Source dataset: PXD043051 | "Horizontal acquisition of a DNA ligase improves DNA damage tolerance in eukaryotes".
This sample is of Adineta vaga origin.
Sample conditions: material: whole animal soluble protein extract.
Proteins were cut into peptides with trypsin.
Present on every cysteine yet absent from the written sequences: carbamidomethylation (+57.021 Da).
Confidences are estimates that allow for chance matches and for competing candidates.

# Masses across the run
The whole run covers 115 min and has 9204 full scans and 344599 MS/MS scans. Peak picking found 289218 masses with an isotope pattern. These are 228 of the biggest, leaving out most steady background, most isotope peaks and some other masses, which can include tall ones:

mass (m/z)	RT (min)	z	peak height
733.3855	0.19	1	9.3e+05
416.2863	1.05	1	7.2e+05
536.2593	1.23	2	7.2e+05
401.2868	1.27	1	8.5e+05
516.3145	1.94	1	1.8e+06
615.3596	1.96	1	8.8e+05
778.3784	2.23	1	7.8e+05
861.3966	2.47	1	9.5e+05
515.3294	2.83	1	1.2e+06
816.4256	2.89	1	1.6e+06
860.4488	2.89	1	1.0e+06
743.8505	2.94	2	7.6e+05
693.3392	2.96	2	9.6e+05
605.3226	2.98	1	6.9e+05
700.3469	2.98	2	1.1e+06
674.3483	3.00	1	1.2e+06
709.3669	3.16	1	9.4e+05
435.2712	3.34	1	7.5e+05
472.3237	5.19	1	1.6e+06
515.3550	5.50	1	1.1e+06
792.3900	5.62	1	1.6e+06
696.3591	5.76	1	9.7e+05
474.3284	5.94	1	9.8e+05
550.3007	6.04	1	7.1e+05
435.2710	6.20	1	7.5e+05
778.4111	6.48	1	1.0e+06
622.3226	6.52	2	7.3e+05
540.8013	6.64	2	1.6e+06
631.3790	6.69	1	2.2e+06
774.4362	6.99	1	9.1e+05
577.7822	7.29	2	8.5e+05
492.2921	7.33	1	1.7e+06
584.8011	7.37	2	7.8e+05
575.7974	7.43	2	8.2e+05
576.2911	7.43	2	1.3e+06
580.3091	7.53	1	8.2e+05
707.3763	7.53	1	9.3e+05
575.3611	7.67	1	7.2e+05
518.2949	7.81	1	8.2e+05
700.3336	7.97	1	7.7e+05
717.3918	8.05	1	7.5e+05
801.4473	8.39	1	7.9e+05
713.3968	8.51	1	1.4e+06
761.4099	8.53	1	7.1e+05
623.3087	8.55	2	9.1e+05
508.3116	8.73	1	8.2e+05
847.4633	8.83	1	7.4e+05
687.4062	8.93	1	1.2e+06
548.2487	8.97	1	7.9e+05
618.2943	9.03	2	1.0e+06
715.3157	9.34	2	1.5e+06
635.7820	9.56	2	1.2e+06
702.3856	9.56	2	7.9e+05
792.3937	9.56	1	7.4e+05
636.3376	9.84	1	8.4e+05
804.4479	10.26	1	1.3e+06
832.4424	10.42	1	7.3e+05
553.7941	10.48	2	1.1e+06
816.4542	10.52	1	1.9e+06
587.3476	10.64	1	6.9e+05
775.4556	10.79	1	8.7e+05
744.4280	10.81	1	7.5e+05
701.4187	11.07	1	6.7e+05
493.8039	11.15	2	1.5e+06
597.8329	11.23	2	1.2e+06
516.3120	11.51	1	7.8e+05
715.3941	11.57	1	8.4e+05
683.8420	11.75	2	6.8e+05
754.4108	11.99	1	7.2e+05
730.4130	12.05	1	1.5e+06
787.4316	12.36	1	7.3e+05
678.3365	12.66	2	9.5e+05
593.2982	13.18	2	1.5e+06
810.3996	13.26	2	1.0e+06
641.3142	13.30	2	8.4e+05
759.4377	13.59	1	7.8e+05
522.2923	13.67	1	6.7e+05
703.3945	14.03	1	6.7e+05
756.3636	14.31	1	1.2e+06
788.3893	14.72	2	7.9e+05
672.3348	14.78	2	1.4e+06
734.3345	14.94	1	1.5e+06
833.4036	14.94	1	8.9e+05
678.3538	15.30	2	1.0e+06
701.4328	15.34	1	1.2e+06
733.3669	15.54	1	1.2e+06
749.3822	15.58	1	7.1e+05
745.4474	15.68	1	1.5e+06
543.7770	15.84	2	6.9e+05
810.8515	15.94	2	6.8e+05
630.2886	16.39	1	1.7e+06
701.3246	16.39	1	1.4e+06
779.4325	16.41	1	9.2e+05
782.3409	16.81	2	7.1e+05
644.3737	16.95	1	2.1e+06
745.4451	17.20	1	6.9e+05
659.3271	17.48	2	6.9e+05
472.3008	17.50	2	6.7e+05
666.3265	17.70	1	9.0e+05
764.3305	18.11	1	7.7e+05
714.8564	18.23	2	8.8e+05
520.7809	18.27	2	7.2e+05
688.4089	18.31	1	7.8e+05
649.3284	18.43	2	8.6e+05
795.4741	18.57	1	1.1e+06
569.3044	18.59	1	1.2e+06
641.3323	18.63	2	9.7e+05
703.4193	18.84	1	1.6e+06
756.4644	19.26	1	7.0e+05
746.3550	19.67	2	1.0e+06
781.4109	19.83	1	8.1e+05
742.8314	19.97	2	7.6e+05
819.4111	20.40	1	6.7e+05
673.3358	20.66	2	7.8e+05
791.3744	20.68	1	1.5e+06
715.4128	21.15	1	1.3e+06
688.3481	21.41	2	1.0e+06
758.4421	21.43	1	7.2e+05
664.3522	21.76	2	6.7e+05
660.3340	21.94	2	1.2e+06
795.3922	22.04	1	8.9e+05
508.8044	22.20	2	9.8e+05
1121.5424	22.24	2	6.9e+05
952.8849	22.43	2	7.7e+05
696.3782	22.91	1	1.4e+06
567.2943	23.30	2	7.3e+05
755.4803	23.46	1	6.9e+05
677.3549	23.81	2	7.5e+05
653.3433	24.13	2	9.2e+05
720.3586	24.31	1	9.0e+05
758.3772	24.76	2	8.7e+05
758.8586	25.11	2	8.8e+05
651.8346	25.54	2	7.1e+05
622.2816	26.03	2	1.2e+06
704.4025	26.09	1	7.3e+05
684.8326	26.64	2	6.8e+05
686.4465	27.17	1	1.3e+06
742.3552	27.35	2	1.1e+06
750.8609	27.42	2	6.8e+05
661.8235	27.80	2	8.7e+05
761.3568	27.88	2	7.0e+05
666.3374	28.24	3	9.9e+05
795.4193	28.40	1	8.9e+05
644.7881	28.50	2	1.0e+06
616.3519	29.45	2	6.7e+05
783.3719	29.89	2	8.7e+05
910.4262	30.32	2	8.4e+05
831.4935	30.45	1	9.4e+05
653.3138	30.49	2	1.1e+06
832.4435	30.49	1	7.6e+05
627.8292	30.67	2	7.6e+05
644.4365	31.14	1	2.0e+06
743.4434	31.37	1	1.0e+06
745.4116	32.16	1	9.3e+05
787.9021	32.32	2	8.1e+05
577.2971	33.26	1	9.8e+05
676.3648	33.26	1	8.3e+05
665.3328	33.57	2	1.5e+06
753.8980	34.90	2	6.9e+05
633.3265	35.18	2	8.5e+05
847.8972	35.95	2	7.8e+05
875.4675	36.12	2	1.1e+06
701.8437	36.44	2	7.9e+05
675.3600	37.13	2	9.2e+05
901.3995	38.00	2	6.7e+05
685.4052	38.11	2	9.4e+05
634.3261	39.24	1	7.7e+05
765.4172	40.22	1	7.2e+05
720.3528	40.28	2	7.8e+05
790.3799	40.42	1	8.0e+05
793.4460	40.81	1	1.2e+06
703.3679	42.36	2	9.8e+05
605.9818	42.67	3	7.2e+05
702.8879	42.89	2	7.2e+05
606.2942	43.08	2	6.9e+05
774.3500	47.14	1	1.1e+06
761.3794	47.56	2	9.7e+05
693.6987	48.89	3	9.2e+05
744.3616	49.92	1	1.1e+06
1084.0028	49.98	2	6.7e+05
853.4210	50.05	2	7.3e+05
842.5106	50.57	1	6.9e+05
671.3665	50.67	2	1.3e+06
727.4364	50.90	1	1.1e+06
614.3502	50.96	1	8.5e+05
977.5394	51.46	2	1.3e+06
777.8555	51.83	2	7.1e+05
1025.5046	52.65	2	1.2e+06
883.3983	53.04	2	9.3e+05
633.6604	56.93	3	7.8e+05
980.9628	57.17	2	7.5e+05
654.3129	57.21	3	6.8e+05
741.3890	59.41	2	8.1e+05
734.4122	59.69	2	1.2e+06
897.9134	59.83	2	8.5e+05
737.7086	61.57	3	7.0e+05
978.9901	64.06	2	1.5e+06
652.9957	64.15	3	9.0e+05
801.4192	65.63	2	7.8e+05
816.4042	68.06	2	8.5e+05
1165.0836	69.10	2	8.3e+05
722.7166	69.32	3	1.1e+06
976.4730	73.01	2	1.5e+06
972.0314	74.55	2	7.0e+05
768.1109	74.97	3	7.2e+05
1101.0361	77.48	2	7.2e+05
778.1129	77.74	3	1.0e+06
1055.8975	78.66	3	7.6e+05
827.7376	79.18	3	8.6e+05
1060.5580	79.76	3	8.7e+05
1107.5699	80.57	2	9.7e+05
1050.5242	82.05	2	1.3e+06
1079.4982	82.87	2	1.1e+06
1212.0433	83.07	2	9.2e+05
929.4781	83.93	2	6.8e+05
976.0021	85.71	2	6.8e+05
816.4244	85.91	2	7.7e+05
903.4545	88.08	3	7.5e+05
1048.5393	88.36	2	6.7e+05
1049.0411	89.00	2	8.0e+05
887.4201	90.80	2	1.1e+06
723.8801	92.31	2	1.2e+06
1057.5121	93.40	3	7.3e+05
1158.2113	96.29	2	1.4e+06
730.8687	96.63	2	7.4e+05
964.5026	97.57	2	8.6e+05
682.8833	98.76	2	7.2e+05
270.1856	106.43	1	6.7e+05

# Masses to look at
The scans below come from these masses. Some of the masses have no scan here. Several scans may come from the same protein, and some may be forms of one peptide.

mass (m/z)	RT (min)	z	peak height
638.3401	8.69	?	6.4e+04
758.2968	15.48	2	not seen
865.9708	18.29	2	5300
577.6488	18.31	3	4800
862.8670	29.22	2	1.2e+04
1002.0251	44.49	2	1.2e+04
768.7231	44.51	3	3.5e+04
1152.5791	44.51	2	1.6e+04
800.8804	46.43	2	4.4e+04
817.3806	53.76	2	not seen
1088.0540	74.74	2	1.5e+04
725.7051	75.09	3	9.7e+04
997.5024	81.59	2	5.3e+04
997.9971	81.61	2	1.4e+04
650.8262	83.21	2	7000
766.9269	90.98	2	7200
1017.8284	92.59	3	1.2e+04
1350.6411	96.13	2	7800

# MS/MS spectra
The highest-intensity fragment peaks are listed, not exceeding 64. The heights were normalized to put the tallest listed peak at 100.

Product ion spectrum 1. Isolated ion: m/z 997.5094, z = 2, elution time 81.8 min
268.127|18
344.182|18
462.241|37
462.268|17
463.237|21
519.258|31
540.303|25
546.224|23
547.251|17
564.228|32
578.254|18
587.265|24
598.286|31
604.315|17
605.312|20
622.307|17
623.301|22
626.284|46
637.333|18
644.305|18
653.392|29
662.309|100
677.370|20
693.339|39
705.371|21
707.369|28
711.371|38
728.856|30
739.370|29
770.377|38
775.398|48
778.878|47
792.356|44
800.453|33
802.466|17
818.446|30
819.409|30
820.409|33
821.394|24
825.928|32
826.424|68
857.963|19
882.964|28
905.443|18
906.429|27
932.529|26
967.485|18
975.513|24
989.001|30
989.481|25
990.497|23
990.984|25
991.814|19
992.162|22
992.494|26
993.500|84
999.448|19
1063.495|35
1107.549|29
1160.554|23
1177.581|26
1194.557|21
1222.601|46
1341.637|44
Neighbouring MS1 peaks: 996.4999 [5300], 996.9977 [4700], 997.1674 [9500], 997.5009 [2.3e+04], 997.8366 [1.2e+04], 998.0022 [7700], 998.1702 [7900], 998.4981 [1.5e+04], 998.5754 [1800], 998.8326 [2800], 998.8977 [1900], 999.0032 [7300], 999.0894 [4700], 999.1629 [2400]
Interpretation: LFAEMLLLNQQACSSIR 80%
Identified fragments:
462.268 → y4
622.307 → y5
677.370 → a6
693.339 → y6
705.371 → b6
800.453 → b7-H2O
818.446 → b7
821.394 → y7
989.001 → p-NH3 2+
1063.495 → y9

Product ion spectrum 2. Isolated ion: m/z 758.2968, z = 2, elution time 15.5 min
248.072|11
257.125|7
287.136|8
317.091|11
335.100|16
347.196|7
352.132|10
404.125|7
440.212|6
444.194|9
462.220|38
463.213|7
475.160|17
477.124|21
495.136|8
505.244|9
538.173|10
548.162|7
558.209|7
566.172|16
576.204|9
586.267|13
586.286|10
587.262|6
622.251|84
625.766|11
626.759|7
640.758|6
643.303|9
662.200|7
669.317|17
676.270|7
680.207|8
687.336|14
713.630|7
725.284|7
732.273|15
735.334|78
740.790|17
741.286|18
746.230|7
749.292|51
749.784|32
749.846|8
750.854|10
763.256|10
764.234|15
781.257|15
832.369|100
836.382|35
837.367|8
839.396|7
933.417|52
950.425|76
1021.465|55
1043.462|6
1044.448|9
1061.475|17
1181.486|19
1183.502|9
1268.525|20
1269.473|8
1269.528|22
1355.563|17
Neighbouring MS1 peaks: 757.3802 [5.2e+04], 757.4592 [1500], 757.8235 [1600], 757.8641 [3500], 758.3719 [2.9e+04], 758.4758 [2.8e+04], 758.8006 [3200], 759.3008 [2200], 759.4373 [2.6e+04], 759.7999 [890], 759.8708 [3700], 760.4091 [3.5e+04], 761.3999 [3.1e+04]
Interpretation: CSSCANTLCDAEK 99%
Identified fragments:
248.072 → b2
287.136 → internal-ANT
317.091 → b3-H2O
335.100 → b3
347.196 → y3
462.220 → y4
477.124 → b4-H2O
495.136 → b4
538.173 → a5
548.162 → b5-H2O
566.172 → b5
622.251 → y5
625.766 → y11-H2O 2+
662.200 → b6-H2O
680.207 → b6
735.334 → y6
749.292 → p-H2O 2+
749.784 → p-NH3 2+
763.256 → b7-H2O
764.234 → b7-NH3
781.257 → b7
836.382 → y7
933.417 → y8-NH3
950.425 → y8
1021.465 → y9
1181.486 → y10
1268.525 → y11
1269.528 → y11 isotope
1355.563 → y12

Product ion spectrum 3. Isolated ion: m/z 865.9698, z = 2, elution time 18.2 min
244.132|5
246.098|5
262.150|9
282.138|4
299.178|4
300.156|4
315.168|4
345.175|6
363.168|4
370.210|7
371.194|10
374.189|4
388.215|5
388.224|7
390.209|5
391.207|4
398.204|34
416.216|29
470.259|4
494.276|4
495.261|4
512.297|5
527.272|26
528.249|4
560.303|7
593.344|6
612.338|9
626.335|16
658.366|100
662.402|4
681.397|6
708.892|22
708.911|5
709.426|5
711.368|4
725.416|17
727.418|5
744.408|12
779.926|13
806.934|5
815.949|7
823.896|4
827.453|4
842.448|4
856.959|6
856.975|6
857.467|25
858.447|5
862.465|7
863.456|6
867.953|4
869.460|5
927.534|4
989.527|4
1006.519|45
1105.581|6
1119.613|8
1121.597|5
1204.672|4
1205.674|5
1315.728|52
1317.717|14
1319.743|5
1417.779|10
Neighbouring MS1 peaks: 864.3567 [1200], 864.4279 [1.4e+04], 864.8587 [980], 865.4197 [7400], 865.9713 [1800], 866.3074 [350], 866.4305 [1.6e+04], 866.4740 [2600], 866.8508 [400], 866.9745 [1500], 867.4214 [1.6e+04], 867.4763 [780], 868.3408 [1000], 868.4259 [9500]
Interpretation: TAAATPVLGSHVVHQSR 99%
Identified fragments:
244.132 → b3
262.150 → y2
315.168 → b4
390.209 → y3
398.204 → b5-H2O
416.216 → b5
495.261 → b6-H2O
527.272 → y4
560.303 → y10 2+
612.338 → b7
626.335 → y5
658.366 → y12 2+
708.892 → y13 2+
725.416 → b8
744.408 → y14 2+
779.926 → y15 2+
806.934 → y16-NH3 2+
856.959 → p-H2O 2+
857.467 → p-NH3 2+
862.465 → y7
869.460 → b10
1006.519 → b11
1105.581 → b12
1119.613 → y10
1204.672 → b13
1205.674 → b13 isotope
1315.728 → y12

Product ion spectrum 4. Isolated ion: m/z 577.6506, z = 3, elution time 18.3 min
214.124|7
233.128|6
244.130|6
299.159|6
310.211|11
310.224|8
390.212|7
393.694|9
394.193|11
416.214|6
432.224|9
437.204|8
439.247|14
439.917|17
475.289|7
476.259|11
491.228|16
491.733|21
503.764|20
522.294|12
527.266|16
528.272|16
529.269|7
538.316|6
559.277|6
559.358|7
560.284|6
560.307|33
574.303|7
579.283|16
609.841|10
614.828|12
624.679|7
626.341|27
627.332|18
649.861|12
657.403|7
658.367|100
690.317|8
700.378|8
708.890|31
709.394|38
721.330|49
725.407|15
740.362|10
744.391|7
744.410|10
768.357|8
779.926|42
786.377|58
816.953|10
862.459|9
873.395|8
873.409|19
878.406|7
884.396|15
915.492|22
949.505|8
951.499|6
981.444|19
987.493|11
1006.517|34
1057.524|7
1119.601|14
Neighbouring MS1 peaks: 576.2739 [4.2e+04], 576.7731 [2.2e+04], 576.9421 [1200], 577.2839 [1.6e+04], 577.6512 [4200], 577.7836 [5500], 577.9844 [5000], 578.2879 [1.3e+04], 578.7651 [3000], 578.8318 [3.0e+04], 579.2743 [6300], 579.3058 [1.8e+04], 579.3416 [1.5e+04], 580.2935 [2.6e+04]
Same neutral mass as scan 3, in a different charge state and at about the same time. Shared peaks include scan 3's y5, y7, y10, y10 2+, y12 2+, y13 2+, y14 2+ and y15 2+.
Interpretation: TAAATPVLGSHVVHQSR 99%
Identified fragments:
244.130 → b3
310.211 → internal-PVL
390.212 → y3
416.214 → b5
503.764 → b11 2+
527.266 → y4
560.307 → y10 2+
609.841 → y11 2+
626.341 → y5
649.861 → y12-NH3 2+
658.367 → y12 2+
700.378 → y13-NH3 2+
708.890 → y13 2+
709.394 → y13 2+ isotope
725.407 → b8
744.410 → y14 2+
779.926 → y15 2+
862.459 → y7
949.505 → y8
1006.517 → b11
1119.601 → y10

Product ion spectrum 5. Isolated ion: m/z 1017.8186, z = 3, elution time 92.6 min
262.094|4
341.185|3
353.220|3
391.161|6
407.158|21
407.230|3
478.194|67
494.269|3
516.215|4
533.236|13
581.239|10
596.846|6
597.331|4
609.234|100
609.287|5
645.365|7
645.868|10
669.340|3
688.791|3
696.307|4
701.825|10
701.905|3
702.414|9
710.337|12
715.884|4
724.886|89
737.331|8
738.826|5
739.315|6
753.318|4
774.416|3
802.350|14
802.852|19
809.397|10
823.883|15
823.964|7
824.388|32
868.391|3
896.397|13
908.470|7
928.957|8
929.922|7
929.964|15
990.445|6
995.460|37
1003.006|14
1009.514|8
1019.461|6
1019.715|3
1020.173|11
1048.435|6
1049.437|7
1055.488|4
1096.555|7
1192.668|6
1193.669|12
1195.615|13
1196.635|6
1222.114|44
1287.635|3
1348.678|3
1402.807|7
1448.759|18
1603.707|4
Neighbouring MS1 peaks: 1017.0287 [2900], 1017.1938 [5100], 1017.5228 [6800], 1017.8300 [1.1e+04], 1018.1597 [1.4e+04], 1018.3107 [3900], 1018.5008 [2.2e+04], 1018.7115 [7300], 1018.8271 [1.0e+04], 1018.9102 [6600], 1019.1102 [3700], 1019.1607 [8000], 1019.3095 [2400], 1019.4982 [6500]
Interpretation: no confident match

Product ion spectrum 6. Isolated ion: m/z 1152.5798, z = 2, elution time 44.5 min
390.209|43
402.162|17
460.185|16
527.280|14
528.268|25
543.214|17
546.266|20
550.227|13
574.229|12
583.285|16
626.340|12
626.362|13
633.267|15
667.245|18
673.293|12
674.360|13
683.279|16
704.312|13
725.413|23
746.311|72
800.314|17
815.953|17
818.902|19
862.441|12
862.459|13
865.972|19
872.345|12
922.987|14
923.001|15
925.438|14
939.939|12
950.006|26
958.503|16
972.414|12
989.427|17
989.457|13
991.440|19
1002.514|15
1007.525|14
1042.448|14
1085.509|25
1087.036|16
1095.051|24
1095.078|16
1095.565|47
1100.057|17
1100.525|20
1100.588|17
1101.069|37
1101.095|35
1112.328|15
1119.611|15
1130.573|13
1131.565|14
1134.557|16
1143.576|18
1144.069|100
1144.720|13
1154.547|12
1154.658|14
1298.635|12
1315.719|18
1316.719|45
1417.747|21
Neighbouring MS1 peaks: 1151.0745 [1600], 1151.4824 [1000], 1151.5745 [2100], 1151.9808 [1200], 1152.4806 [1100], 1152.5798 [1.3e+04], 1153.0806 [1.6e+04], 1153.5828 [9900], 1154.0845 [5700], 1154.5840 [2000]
Against scan 4, the neutral mass is about 573.22 Da heavier. The peaks in common include scan 4's y3, y5, y7 and y10. Shifted by that mass: scan 4's b5 to 989.427 (b10 here), b8 to 1298.635 (b13 here).
Interpretation: DWSANTAAATPVLGSHVVHQSR 99%
Identified fragments:
390.209 → y3
460.185 → b4
574.229 → b5
626.340 → y5
725.413 → y6
746.311 → b7
800.314 → b8-NH3
862.459 → y7
865.972 → y17 2+
922.987 → y18 2+
950.006 → y19-NH3 2+
958.503 → y19 2+
972.414 → b10-NH3
989.427 → b10
1095.051 → y21 2+
1119.611 → y10
1143.576 → p-H2O 2+
1144.069 → p-NH3 2+
1298.635 → b13
1315.719 → y12

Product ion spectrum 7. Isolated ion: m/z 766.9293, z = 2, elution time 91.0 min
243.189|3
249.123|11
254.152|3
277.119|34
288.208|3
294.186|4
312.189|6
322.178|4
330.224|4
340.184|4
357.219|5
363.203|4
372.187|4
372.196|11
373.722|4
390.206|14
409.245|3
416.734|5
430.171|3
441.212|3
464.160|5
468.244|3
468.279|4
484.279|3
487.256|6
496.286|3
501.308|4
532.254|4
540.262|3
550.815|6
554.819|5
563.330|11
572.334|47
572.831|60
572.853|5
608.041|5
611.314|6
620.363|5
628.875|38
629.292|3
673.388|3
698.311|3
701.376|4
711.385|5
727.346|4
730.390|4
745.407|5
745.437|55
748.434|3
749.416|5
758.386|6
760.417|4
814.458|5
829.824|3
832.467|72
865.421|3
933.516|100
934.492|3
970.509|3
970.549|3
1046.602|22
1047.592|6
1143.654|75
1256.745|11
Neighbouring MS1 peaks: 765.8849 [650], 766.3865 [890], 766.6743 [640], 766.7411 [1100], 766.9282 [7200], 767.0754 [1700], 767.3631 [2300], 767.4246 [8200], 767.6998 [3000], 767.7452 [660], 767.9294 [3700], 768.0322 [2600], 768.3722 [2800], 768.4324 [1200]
Interpretation: FELPITSPFNVLR 99%
Identified fragments:
249.123 → a2
277.119 → b2
288.208 → y2
372.196 → b3-H2O
390.206 → b3
416.734 → y7 2+
484.279 → y4-NH3
487.256 → b4
501.308 → y4
563.330 → y10-H2O 2+
572.334 → y10 2+
572.831 → y10 2+ isotope
620.363 → y11-NH3 2+
628.875 → y11 2+
701.376 → b6
745.437 → y6
814.458 → y7-H2O
832.467 → y7
933.516 → y8
1046.602 → y9
1143.654 → y10
1256.745 → y11

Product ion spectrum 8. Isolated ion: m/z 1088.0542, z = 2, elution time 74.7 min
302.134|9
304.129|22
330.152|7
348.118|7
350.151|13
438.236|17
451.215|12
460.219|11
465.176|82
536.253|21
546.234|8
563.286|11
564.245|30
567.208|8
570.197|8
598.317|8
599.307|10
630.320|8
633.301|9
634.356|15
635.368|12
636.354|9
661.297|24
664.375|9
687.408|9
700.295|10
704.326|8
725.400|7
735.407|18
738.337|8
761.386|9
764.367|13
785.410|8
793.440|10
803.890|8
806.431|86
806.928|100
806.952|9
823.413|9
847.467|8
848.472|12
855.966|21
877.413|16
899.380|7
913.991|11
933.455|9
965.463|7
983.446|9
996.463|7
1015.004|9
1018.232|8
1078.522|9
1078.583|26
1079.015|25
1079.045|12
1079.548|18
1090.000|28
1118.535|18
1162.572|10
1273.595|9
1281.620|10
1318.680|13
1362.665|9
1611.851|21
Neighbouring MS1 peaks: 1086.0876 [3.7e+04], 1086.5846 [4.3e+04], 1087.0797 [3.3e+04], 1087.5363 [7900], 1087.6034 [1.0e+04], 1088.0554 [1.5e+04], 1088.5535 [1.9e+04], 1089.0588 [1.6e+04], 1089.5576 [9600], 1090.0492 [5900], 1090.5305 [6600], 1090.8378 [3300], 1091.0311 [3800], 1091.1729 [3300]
Interpretation: YWDVPPVGFEHITPVQYK 99%
Identified fragments:
350.151 → b2
438.236 → y3
465.176 → b3
536.253 → a4
546.234 → b4-H2O
564.245 → b4
633.301 → a5
634.356 → y5
661.297 → b5
735.407 → y6
806.431 → y14 2+
806.928 → y14 2+ isotope
855.966 → y15 2+
933.455 → b16 2+
1015.004 → b17 2+
1079.045 → p-H2O 2+
1079.548 → p-NH3 2+
1318.680 → y11
1611.851 → y14

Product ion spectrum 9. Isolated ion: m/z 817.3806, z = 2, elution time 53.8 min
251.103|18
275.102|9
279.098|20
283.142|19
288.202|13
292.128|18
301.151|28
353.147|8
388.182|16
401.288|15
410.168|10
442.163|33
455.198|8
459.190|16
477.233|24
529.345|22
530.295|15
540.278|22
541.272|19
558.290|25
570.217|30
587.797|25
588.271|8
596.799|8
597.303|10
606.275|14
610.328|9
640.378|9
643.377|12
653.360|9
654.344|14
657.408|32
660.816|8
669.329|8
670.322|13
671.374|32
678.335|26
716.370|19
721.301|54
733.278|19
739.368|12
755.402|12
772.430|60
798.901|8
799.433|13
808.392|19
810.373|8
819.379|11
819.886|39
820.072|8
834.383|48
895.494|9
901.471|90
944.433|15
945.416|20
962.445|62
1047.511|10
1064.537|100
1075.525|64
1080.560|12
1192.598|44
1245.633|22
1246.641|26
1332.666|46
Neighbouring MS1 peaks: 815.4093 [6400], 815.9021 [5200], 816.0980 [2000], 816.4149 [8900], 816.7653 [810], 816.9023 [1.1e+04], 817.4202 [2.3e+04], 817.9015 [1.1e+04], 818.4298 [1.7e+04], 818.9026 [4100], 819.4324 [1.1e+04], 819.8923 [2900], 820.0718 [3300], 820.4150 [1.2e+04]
Interpretation: DYYQYEDQQVLR(me) 70%
Identified fragments:
251.103 → a2
279.098 → b2
401.288 → y3
442.163 → b3
529.345 → y4
570.217 → b4
587.797 → y9-H2O 2+
596.799 → y9 2+
597.303 → y9 2+ isotope
640.378 → y5-NH3
657.408 → y5
669.329 → y10-H2O 2+
678.335 → y10 2+
733.278 → b5
755.402 → y6-NH3
772.430 → y6
901.471 → y7
1047.511 → y8-NH3
1064.537 → y8
1192.598 → y9

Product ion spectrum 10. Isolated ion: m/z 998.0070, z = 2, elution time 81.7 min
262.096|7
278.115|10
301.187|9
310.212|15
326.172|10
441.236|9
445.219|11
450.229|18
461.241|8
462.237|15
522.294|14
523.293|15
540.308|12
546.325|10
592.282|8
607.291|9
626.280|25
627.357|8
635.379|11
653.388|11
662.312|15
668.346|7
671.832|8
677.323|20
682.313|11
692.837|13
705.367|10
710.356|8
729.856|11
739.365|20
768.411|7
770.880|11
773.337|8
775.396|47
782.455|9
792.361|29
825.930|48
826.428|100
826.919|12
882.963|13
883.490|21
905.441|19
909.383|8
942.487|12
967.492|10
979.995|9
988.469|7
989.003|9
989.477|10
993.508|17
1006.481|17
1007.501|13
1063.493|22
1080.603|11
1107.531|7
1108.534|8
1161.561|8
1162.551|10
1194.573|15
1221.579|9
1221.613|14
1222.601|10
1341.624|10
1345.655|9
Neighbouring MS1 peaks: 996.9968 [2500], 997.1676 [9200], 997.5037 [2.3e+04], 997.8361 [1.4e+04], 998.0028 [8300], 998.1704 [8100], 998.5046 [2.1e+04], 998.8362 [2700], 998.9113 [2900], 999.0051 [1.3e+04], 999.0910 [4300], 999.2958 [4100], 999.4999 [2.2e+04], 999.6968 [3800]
Interpretation: LFAEMLLLNQQACSSIR picked at isotope +1 45%
Identified fragments:
461.241 → b4
592.282 → b5
705.367 → b6
989.003 → p-NH3 2+
1063.493 → y9

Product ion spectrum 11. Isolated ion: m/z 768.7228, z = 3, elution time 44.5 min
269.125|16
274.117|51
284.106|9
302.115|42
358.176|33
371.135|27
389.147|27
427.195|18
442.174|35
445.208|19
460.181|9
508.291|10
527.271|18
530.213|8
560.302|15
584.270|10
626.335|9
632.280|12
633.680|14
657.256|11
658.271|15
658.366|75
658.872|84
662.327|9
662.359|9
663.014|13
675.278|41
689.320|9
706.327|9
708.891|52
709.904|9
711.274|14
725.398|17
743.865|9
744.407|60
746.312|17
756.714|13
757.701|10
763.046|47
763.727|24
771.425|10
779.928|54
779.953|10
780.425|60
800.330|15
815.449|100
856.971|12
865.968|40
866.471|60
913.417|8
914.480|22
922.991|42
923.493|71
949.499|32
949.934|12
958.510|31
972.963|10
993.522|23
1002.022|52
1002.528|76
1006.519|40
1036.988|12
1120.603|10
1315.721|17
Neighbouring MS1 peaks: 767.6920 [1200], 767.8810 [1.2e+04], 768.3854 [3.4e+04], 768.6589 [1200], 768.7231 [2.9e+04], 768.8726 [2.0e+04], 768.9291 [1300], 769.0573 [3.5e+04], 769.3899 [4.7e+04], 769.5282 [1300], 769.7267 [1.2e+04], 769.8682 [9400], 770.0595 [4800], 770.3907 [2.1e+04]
The same neutral mass as scan 6, in a different charge state and at about the same time. Shared peaks include that scan's b4, b7, y5, y6, y12, y17 2+, y18 2+ and y19 2+.
Interpretation: DWSANTAAATPVLGSHVVHQSR 99%
Identified fragments:
274.117 → a2
284.106 → b2-H2O
302.115 → b2
358.176 → internal-ANTA
371.135 → b3-H2O
389.147 → b3
442.174 → b4-H2O
460.181 → b4
527.271 → y4
560.302 → y10 2+
626.335 → y5
657.256 → b6-H2O
658.366 → y12 2+
658.872 → y12 2+ isotope
675.278 → b6
708.891 → y13 2+
725.398 → y6
744.407 → y14 2+
746.312 → b7
763.046 → p-NH3 3+
771.425 → y15-NH3 2+
779.928 → y15 2+
780.425 → y15 2+ isotope
800.330 → b8-NH3
815.449 → y16 2+
856.971 → y17-H2O 2+
865.968 → y17 2+
866.471 → y17 2+ isotope
914.480 → y18-NH3 2+
922.991 → y18 2+
923.493 → y18 2+ isotope
949.499 → y8
958.510 → y19 2+
993.522 → y20-NH3 2+
1002.022 → y20 2+
1002.528 → y20 2+ isotope
1006.519 → y9
1315.721 → y12

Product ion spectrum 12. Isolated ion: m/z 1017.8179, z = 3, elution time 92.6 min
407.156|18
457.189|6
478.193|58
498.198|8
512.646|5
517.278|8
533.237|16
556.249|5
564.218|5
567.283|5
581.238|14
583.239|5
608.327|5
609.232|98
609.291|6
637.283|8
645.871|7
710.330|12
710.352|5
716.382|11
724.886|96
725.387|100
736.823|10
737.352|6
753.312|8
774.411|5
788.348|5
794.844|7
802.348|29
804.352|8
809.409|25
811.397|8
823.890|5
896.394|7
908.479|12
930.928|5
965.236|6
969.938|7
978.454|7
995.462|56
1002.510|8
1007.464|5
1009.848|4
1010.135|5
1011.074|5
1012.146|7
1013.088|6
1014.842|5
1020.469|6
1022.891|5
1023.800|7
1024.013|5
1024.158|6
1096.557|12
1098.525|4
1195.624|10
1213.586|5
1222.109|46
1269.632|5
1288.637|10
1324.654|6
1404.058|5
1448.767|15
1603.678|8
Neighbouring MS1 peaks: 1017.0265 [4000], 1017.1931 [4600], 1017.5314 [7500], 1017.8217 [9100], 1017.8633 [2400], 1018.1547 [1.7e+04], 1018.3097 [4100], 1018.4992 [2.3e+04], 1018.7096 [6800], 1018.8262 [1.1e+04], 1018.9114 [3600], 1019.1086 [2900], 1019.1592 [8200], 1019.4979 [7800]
Interpretation: DYQAMPGGDLPNMNVPGVVSTVVTDSP(ox)FK 35%
Identified fragments:
407.156 → b3
457.189 → internal-PNMN
478.193 → b4
581.238 → a5
609.232 → b5
609.291 → y5
710.330 → y6
716.382 → y14-NH3 2+
724.886 → y14 2+
725.387 → y14 2+ isotope
774.411 → y15 2+
809.409 → y7
908.479 → y8
1002.510 → y19 2+
1012.146 → p-NH3 3+
1096.557 → y10
1195.624 → y11
1213.586 → y24-NH3 2+
1222.109 → y24 2+
1448.767 → y14
1603.678 → b15

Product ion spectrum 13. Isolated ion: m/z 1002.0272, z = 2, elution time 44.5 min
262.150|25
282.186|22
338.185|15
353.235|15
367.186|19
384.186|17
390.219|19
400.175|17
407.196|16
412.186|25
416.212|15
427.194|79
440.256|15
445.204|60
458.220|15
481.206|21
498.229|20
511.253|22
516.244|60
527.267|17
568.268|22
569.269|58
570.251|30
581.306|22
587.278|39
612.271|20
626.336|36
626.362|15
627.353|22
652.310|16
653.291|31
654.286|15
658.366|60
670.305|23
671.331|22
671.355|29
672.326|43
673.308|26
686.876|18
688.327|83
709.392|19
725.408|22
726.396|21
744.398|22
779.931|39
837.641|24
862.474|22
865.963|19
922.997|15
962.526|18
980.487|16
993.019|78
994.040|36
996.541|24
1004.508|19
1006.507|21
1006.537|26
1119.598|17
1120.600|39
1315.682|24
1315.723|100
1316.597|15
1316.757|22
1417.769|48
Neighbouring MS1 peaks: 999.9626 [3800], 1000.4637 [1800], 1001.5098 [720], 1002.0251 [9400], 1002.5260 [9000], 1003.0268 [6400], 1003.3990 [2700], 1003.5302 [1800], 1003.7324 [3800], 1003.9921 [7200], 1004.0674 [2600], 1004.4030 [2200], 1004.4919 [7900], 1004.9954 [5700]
Relative to scan 4, the neutral mass is about 272.11 Da heavier. The peaks in common include that scan's y4, y5, y7, y10, y12 2+, y14 2+ and y15 2+. Shifted by that mass: scan 4's b3 to 516.244 (b6 here), b5 to 688.327 (b8 here).
Interpretation: SANTAAATPVLGSHVVHQSR 99%
Identified fragments:
262.150 → y2
427.194 → b5-H2O
445.204 → b5
498.229 → b6-H2O
516.244 → b6
527.267 → y4
569.269 → b7-H2O
570.251 → b7-NH3
587.278 → b7
626.336 → y5
658.366 → y12 2+
670.305 → b8-H2O
688.327 → b8
725.408 → y6
744.398 → y14 2+
779.931 → y15 2+
862.474 → y7
865.963 → y17 2+
922.997 → y18 2+
980.487 → b11-NH3
993.019 → p-H2O 2+
1006.507 → y9
1119.598 → y10
1315.723 → y12

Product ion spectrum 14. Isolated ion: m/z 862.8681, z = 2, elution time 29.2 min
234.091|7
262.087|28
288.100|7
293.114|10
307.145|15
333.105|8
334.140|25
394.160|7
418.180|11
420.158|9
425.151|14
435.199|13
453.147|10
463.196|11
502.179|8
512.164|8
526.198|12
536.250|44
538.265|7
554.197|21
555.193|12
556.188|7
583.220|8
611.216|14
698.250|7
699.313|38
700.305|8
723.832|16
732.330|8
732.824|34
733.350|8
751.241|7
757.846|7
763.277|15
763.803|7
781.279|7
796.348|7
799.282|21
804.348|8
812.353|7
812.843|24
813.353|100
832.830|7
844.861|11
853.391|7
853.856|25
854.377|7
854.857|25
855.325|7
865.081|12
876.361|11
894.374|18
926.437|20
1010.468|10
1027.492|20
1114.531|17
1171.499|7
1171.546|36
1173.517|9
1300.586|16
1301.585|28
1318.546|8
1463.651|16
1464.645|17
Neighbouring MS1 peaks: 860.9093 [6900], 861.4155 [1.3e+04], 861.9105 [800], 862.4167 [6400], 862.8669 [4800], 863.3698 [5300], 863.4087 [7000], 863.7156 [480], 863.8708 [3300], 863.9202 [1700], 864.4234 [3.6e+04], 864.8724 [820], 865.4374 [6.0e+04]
Interpretation: TCYEGSTINYTQCK 99%
Identified fragments:
234.091 → a2
262.087 → b2
293.114 → internal-YE
307.145 → y2
418.180 → y3-NH3
425.151 → b3
435.199 → y3
453.147 → internal-CYE
526.198 → a4
536.250 → y4
554.197 → b4
583.220 → a5
611.216 → b5
698.250 → b6
699.313 → y5
732.330 → y12 2+
781.279 → b7-H2O
799.282 → b7
812.353 → y13 2+
813.353 → y6
853.856 → p-H2O 2+
894.374 → b8-H2O
926.437 → y7
1010.468 → y8-NH3
1027.492 → y8
1114.531 → y9
1171.546 → y10
1300.586 → y11
1463.651 → y12
1464.645 → y12 isotope

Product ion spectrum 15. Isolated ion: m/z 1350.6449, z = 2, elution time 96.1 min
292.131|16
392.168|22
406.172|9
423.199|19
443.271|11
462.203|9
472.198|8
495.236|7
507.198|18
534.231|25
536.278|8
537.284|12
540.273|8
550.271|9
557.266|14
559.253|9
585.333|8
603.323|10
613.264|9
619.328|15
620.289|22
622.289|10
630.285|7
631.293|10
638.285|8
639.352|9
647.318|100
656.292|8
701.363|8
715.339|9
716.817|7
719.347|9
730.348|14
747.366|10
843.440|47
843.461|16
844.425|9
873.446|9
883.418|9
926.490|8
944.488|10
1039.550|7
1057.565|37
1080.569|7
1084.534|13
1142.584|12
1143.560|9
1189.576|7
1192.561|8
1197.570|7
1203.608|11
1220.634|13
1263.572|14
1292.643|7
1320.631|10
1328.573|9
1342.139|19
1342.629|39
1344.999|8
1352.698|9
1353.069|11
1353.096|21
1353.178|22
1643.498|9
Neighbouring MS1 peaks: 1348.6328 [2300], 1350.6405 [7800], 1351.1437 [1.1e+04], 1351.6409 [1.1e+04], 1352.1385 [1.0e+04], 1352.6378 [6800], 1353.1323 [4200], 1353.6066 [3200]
Interpretation: YQNQLPVTIYPGEWFEVIEGCR picked at isotope +2 75%
Identified fragments:
292.131 → b2
392.168 → y3
406.172 → b3
534.231 → b4
630.285 → b5-NH3
631.293 → b5-NH3 isotope
647.318 → b5
843.440 → b7
926.490 → b8-H2O
944.488 → b8
1039.550 → b9-H2O
1057.565 → b9
1203.608 → b10-NH3
1220.634 → b10

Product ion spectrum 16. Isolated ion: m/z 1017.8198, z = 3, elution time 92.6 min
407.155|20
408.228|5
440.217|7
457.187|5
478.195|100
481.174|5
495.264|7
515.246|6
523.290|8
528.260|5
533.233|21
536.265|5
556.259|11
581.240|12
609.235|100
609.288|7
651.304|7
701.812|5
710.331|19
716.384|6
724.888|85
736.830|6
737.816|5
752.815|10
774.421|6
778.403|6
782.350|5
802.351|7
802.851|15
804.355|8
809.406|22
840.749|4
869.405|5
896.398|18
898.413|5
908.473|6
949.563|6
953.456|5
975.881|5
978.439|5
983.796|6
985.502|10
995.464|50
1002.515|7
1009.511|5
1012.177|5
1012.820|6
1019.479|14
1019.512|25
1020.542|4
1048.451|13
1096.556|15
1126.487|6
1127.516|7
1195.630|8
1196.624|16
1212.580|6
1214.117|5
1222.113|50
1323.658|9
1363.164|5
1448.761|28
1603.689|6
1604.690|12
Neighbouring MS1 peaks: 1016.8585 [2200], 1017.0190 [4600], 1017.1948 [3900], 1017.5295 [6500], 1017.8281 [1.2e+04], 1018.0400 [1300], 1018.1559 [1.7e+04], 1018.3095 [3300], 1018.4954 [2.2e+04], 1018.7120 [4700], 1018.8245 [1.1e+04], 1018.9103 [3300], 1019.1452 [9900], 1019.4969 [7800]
Interpretation: DYQAMPGGDLPNMNVPGVVSTVVTDSP(ox)FK 35%
Identified fragments:
407.155 → b3
440.217 → internal-DLPN
457.187 → internal-PNMN
478.195 → b4
556.259 → internal-PNMNV
581.240 → a5
609.235 → b5
609.288 → y5
710.331 → y6
724.888 → y14 2+
774.421 → y15 2+
809.406 → y7
908.473 → y8
1002.515 → y19 2+
1009.511 → y9
1048.451 → b10
1096.556 → y10
1195.630 → y11
1222.113 → y24 2+
1448.761 → y14
1603.689 → b15
1604.690 → b15 isotope

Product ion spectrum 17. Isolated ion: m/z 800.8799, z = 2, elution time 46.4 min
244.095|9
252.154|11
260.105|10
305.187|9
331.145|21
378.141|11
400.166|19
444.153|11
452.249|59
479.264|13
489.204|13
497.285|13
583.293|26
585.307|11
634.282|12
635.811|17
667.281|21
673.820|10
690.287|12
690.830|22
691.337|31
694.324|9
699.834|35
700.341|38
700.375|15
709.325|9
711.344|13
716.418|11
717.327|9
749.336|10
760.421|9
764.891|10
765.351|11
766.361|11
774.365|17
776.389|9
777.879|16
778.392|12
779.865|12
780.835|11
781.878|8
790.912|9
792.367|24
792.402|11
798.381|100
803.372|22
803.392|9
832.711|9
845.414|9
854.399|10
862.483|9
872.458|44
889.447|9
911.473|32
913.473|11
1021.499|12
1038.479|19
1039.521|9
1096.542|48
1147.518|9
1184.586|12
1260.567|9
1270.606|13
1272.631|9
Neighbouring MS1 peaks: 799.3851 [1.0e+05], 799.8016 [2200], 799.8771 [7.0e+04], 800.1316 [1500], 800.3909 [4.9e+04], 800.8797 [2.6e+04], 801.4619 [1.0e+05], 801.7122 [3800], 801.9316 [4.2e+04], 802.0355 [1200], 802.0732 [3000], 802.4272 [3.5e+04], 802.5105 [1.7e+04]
Interpretation: AMQSSGQISQMFTGK 99%
Identified fragments:
260.105 → internal-MQ
305.187 → y3
331.145 → b3
400.166 → b4-H2O
452.249 → y4
583.293 → y5
635.811 → y12 2+
690.287 → b7
690.830 → y13-H2O 2+
691.337 → y13-NH3 2+
694.324 → y6-NH3
699.834 → y13 2+
700.341 → y13 2+ isotope
711.344 → y6
765.351 → y14 2+
792.367 → p-NH3 2+
798.381 → y7
803.372 → b8
911.473 → y8
1021.499 → y9-H2O
1039.521 → y9
1096.542 → y10
1270.606 → y12

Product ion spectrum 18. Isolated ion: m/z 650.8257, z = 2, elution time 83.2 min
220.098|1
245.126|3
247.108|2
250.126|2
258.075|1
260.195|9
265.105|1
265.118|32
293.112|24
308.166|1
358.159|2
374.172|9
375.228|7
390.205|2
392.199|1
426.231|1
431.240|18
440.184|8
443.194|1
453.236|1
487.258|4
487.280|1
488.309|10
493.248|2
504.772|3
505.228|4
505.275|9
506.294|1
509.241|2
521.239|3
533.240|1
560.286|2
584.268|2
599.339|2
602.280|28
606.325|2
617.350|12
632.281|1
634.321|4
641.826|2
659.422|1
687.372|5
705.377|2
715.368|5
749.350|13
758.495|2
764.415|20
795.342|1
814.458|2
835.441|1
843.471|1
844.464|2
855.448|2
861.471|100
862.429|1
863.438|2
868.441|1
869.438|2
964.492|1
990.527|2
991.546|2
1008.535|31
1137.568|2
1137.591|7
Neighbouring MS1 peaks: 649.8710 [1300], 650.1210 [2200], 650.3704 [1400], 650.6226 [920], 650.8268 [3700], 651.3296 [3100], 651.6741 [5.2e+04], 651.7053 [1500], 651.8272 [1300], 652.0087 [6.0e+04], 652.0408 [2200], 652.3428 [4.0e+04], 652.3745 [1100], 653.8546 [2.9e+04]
Interpretation: YEFPFEIDLK 99%
Identified fragments:
245.126 → internal-FP
260.195 → y2
265.118 → a2
293.112 → b2
358.159 → internal-EID
374.172 → internal-EFP
375.228 → y3
390.205 → internal-FEI
392.199 → internal-FPF
431.240 → y7 2+
440.184 → b3
487.258 → internal-PFEI
488.309 → y4
504.772 → y8 2+
505.228 → internal-FEID
521.239 → internal-EFPF
560.286 → y9-H2O 2+
599.339 → y5-H2O
602.280 → internal-PFEID
617.350 → y5
641.826 → p-H2O 2+
715.368 → internal-PFEIDL
764.415 → y6
795.342 → b6-H2O
843.471 → y7-H2O
861.471 → y7
990.527 → y8-H2O
1008.535 → y8
1137.591 → y9

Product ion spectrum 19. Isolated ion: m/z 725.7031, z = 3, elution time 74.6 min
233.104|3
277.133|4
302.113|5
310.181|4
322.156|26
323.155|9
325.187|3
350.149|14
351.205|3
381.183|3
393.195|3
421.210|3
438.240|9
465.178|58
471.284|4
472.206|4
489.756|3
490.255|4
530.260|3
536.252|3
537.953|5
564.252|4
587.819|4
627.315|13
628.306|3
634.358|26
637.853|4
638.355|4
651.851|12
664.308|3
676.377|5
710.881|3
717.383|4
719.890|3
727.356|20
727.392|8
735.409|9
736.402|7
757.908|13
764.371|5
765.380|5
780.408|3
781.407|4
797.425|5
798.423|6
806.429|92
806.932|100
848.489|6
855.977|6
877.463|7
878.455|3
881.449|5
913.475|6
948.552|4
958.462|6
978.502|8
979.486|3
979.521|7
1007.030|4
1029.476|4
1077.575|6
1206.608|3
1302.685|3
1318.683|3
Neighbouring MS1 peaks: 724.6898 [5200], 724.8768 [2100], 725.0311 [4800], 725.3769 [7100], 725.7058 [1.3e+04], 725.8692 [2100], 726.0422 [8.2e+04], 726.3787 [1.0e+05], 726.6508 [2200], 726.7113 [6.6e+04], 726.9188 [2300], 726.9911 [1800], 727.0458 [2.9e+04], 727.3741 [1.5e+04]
The same neutral mass as scan 8, in a different charge state and at about the same time. Recurring here: that scan's b3, b4, y3, y5, y6, y11, y14 2+ and y15 2+.
Interpretation: YWDVPPVGFEHITPVQYK 99%
Identified fragments:
302.113 → internal-WD
310.181 → y2
322.156 → a2
325.187 → internal-PVQ
350.149 → b2
351.205 → internal-PPVG
421.210 → y3-NH3
438.240 → y3
465.178 → b3
530.260 → internal-PVGFE
536.252 → a4
564.252 → b4
627.315 → internal-PPVGFE
634.358 → y5
664.308 → b11 2+
717.383 → y6-H2O
735.409 → y6
757.908 → y13 2+
797.425 → y14-H2O 2+
806.429 → y14 2+
806.932 → y14 2+ isotope
848.489 → y7
855.977 → y15 2+
913.475 → y16 2+
1318.683 → y11

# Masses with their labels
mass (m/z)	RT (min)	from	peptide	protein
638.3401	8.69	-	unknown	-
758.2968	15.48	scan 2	CSSCANTLCDAEK	USP domain-containing protein (A0A815CCW7)
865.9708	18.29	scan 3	TAAATPVLGSHVVHQSR	RRM domain-containing protein (A0A813QD65)
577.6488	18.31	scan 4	TAAATPVLGSHVVHQSR	RRM domain-containing protein (A0A813QD65)
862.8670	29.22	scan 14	TCYEGSTINYTQCK	USP domain-containing protein (A0A815CCW7)
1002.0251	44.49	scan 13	SANTAAATPVLGSHVVHQSR	RRM domain-containing protein (A0A813QD65)
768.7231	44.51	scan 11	DWSANTAAATPVLGSHVVHQSR	RRM domain-containing protein (A0A813QD65)
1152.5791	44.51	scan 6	DWSANTAAATPVLGSHVVHQSR	RRM domain-containing protein (A0A813QD65)
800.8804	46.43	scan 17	AMQSSGQISQMFTGK	RRM domain-containing protein (A0A813QD65)
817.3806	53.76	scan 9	DYYQYEDQQVLR(me) (uncertain)	USP domain-containing protein (A0A815CCW7), if the peptide is right
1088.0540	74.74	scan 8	YWDVPPVGFEHITPVQYK	RRM domain-containing protein (A0A813QD65)
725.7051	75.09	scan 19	YWDVPPVGFEHITPVQYK	RRM domain-containing protein (A0A813QD65)
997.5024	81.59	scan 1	LFAEMLLLNQQACSSIR (uncertain)	USP domain-containing protein (A0A815CCW7), if the peptide is right
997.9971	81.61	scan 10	LFAEMLLLNQQACSSIR picked at isotope +1 (only a guess)	USP domain-containing protein (A0A815CCW7), if the peptide is right
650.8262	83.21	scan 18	YEFPFEIDLK	USP domain-containing protein (A0A815CCW7)
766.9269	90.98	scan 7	FELPITSPFNVLR	USP domain-containing protein (A0A815CCW7)
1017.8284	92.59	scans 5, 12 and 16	DYQAMPGGDLPNMNVPGVVSTVVTDSP(ox)FK (only a guess)	RRM domain-containing protein (A0A813QD65), if the peptide is right
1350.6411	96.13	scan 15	YQNQLPVTIYPGEWFEVIEGCR picked at isotope +2 (uncertain)	USP domain-containing protein (A0A815CCW7), if the peptide is right

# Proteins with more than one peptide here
- Scans 2, 7, 14 and 18: 4 peptides of USP domain-containing protein (EDS130_LOCUS29627, A0A815CCW7, Adineta ricciae). These scans cover residues 170-183, 230-242, 276-285 and 1001-1013 of its 1265 residues. Scans 1, 9, 10 and 15 may belong here too.
- Scans 3, 4, 6, 8, 11, 13, 17 and 19: 5 peptides of RRM domain-containing protein (EDS130_LOCUS3018, A0A813QD65, Adineta ricciae). These scans cover residues 79-133 of its 278 residues. Scans 12 and 16 may belong here too.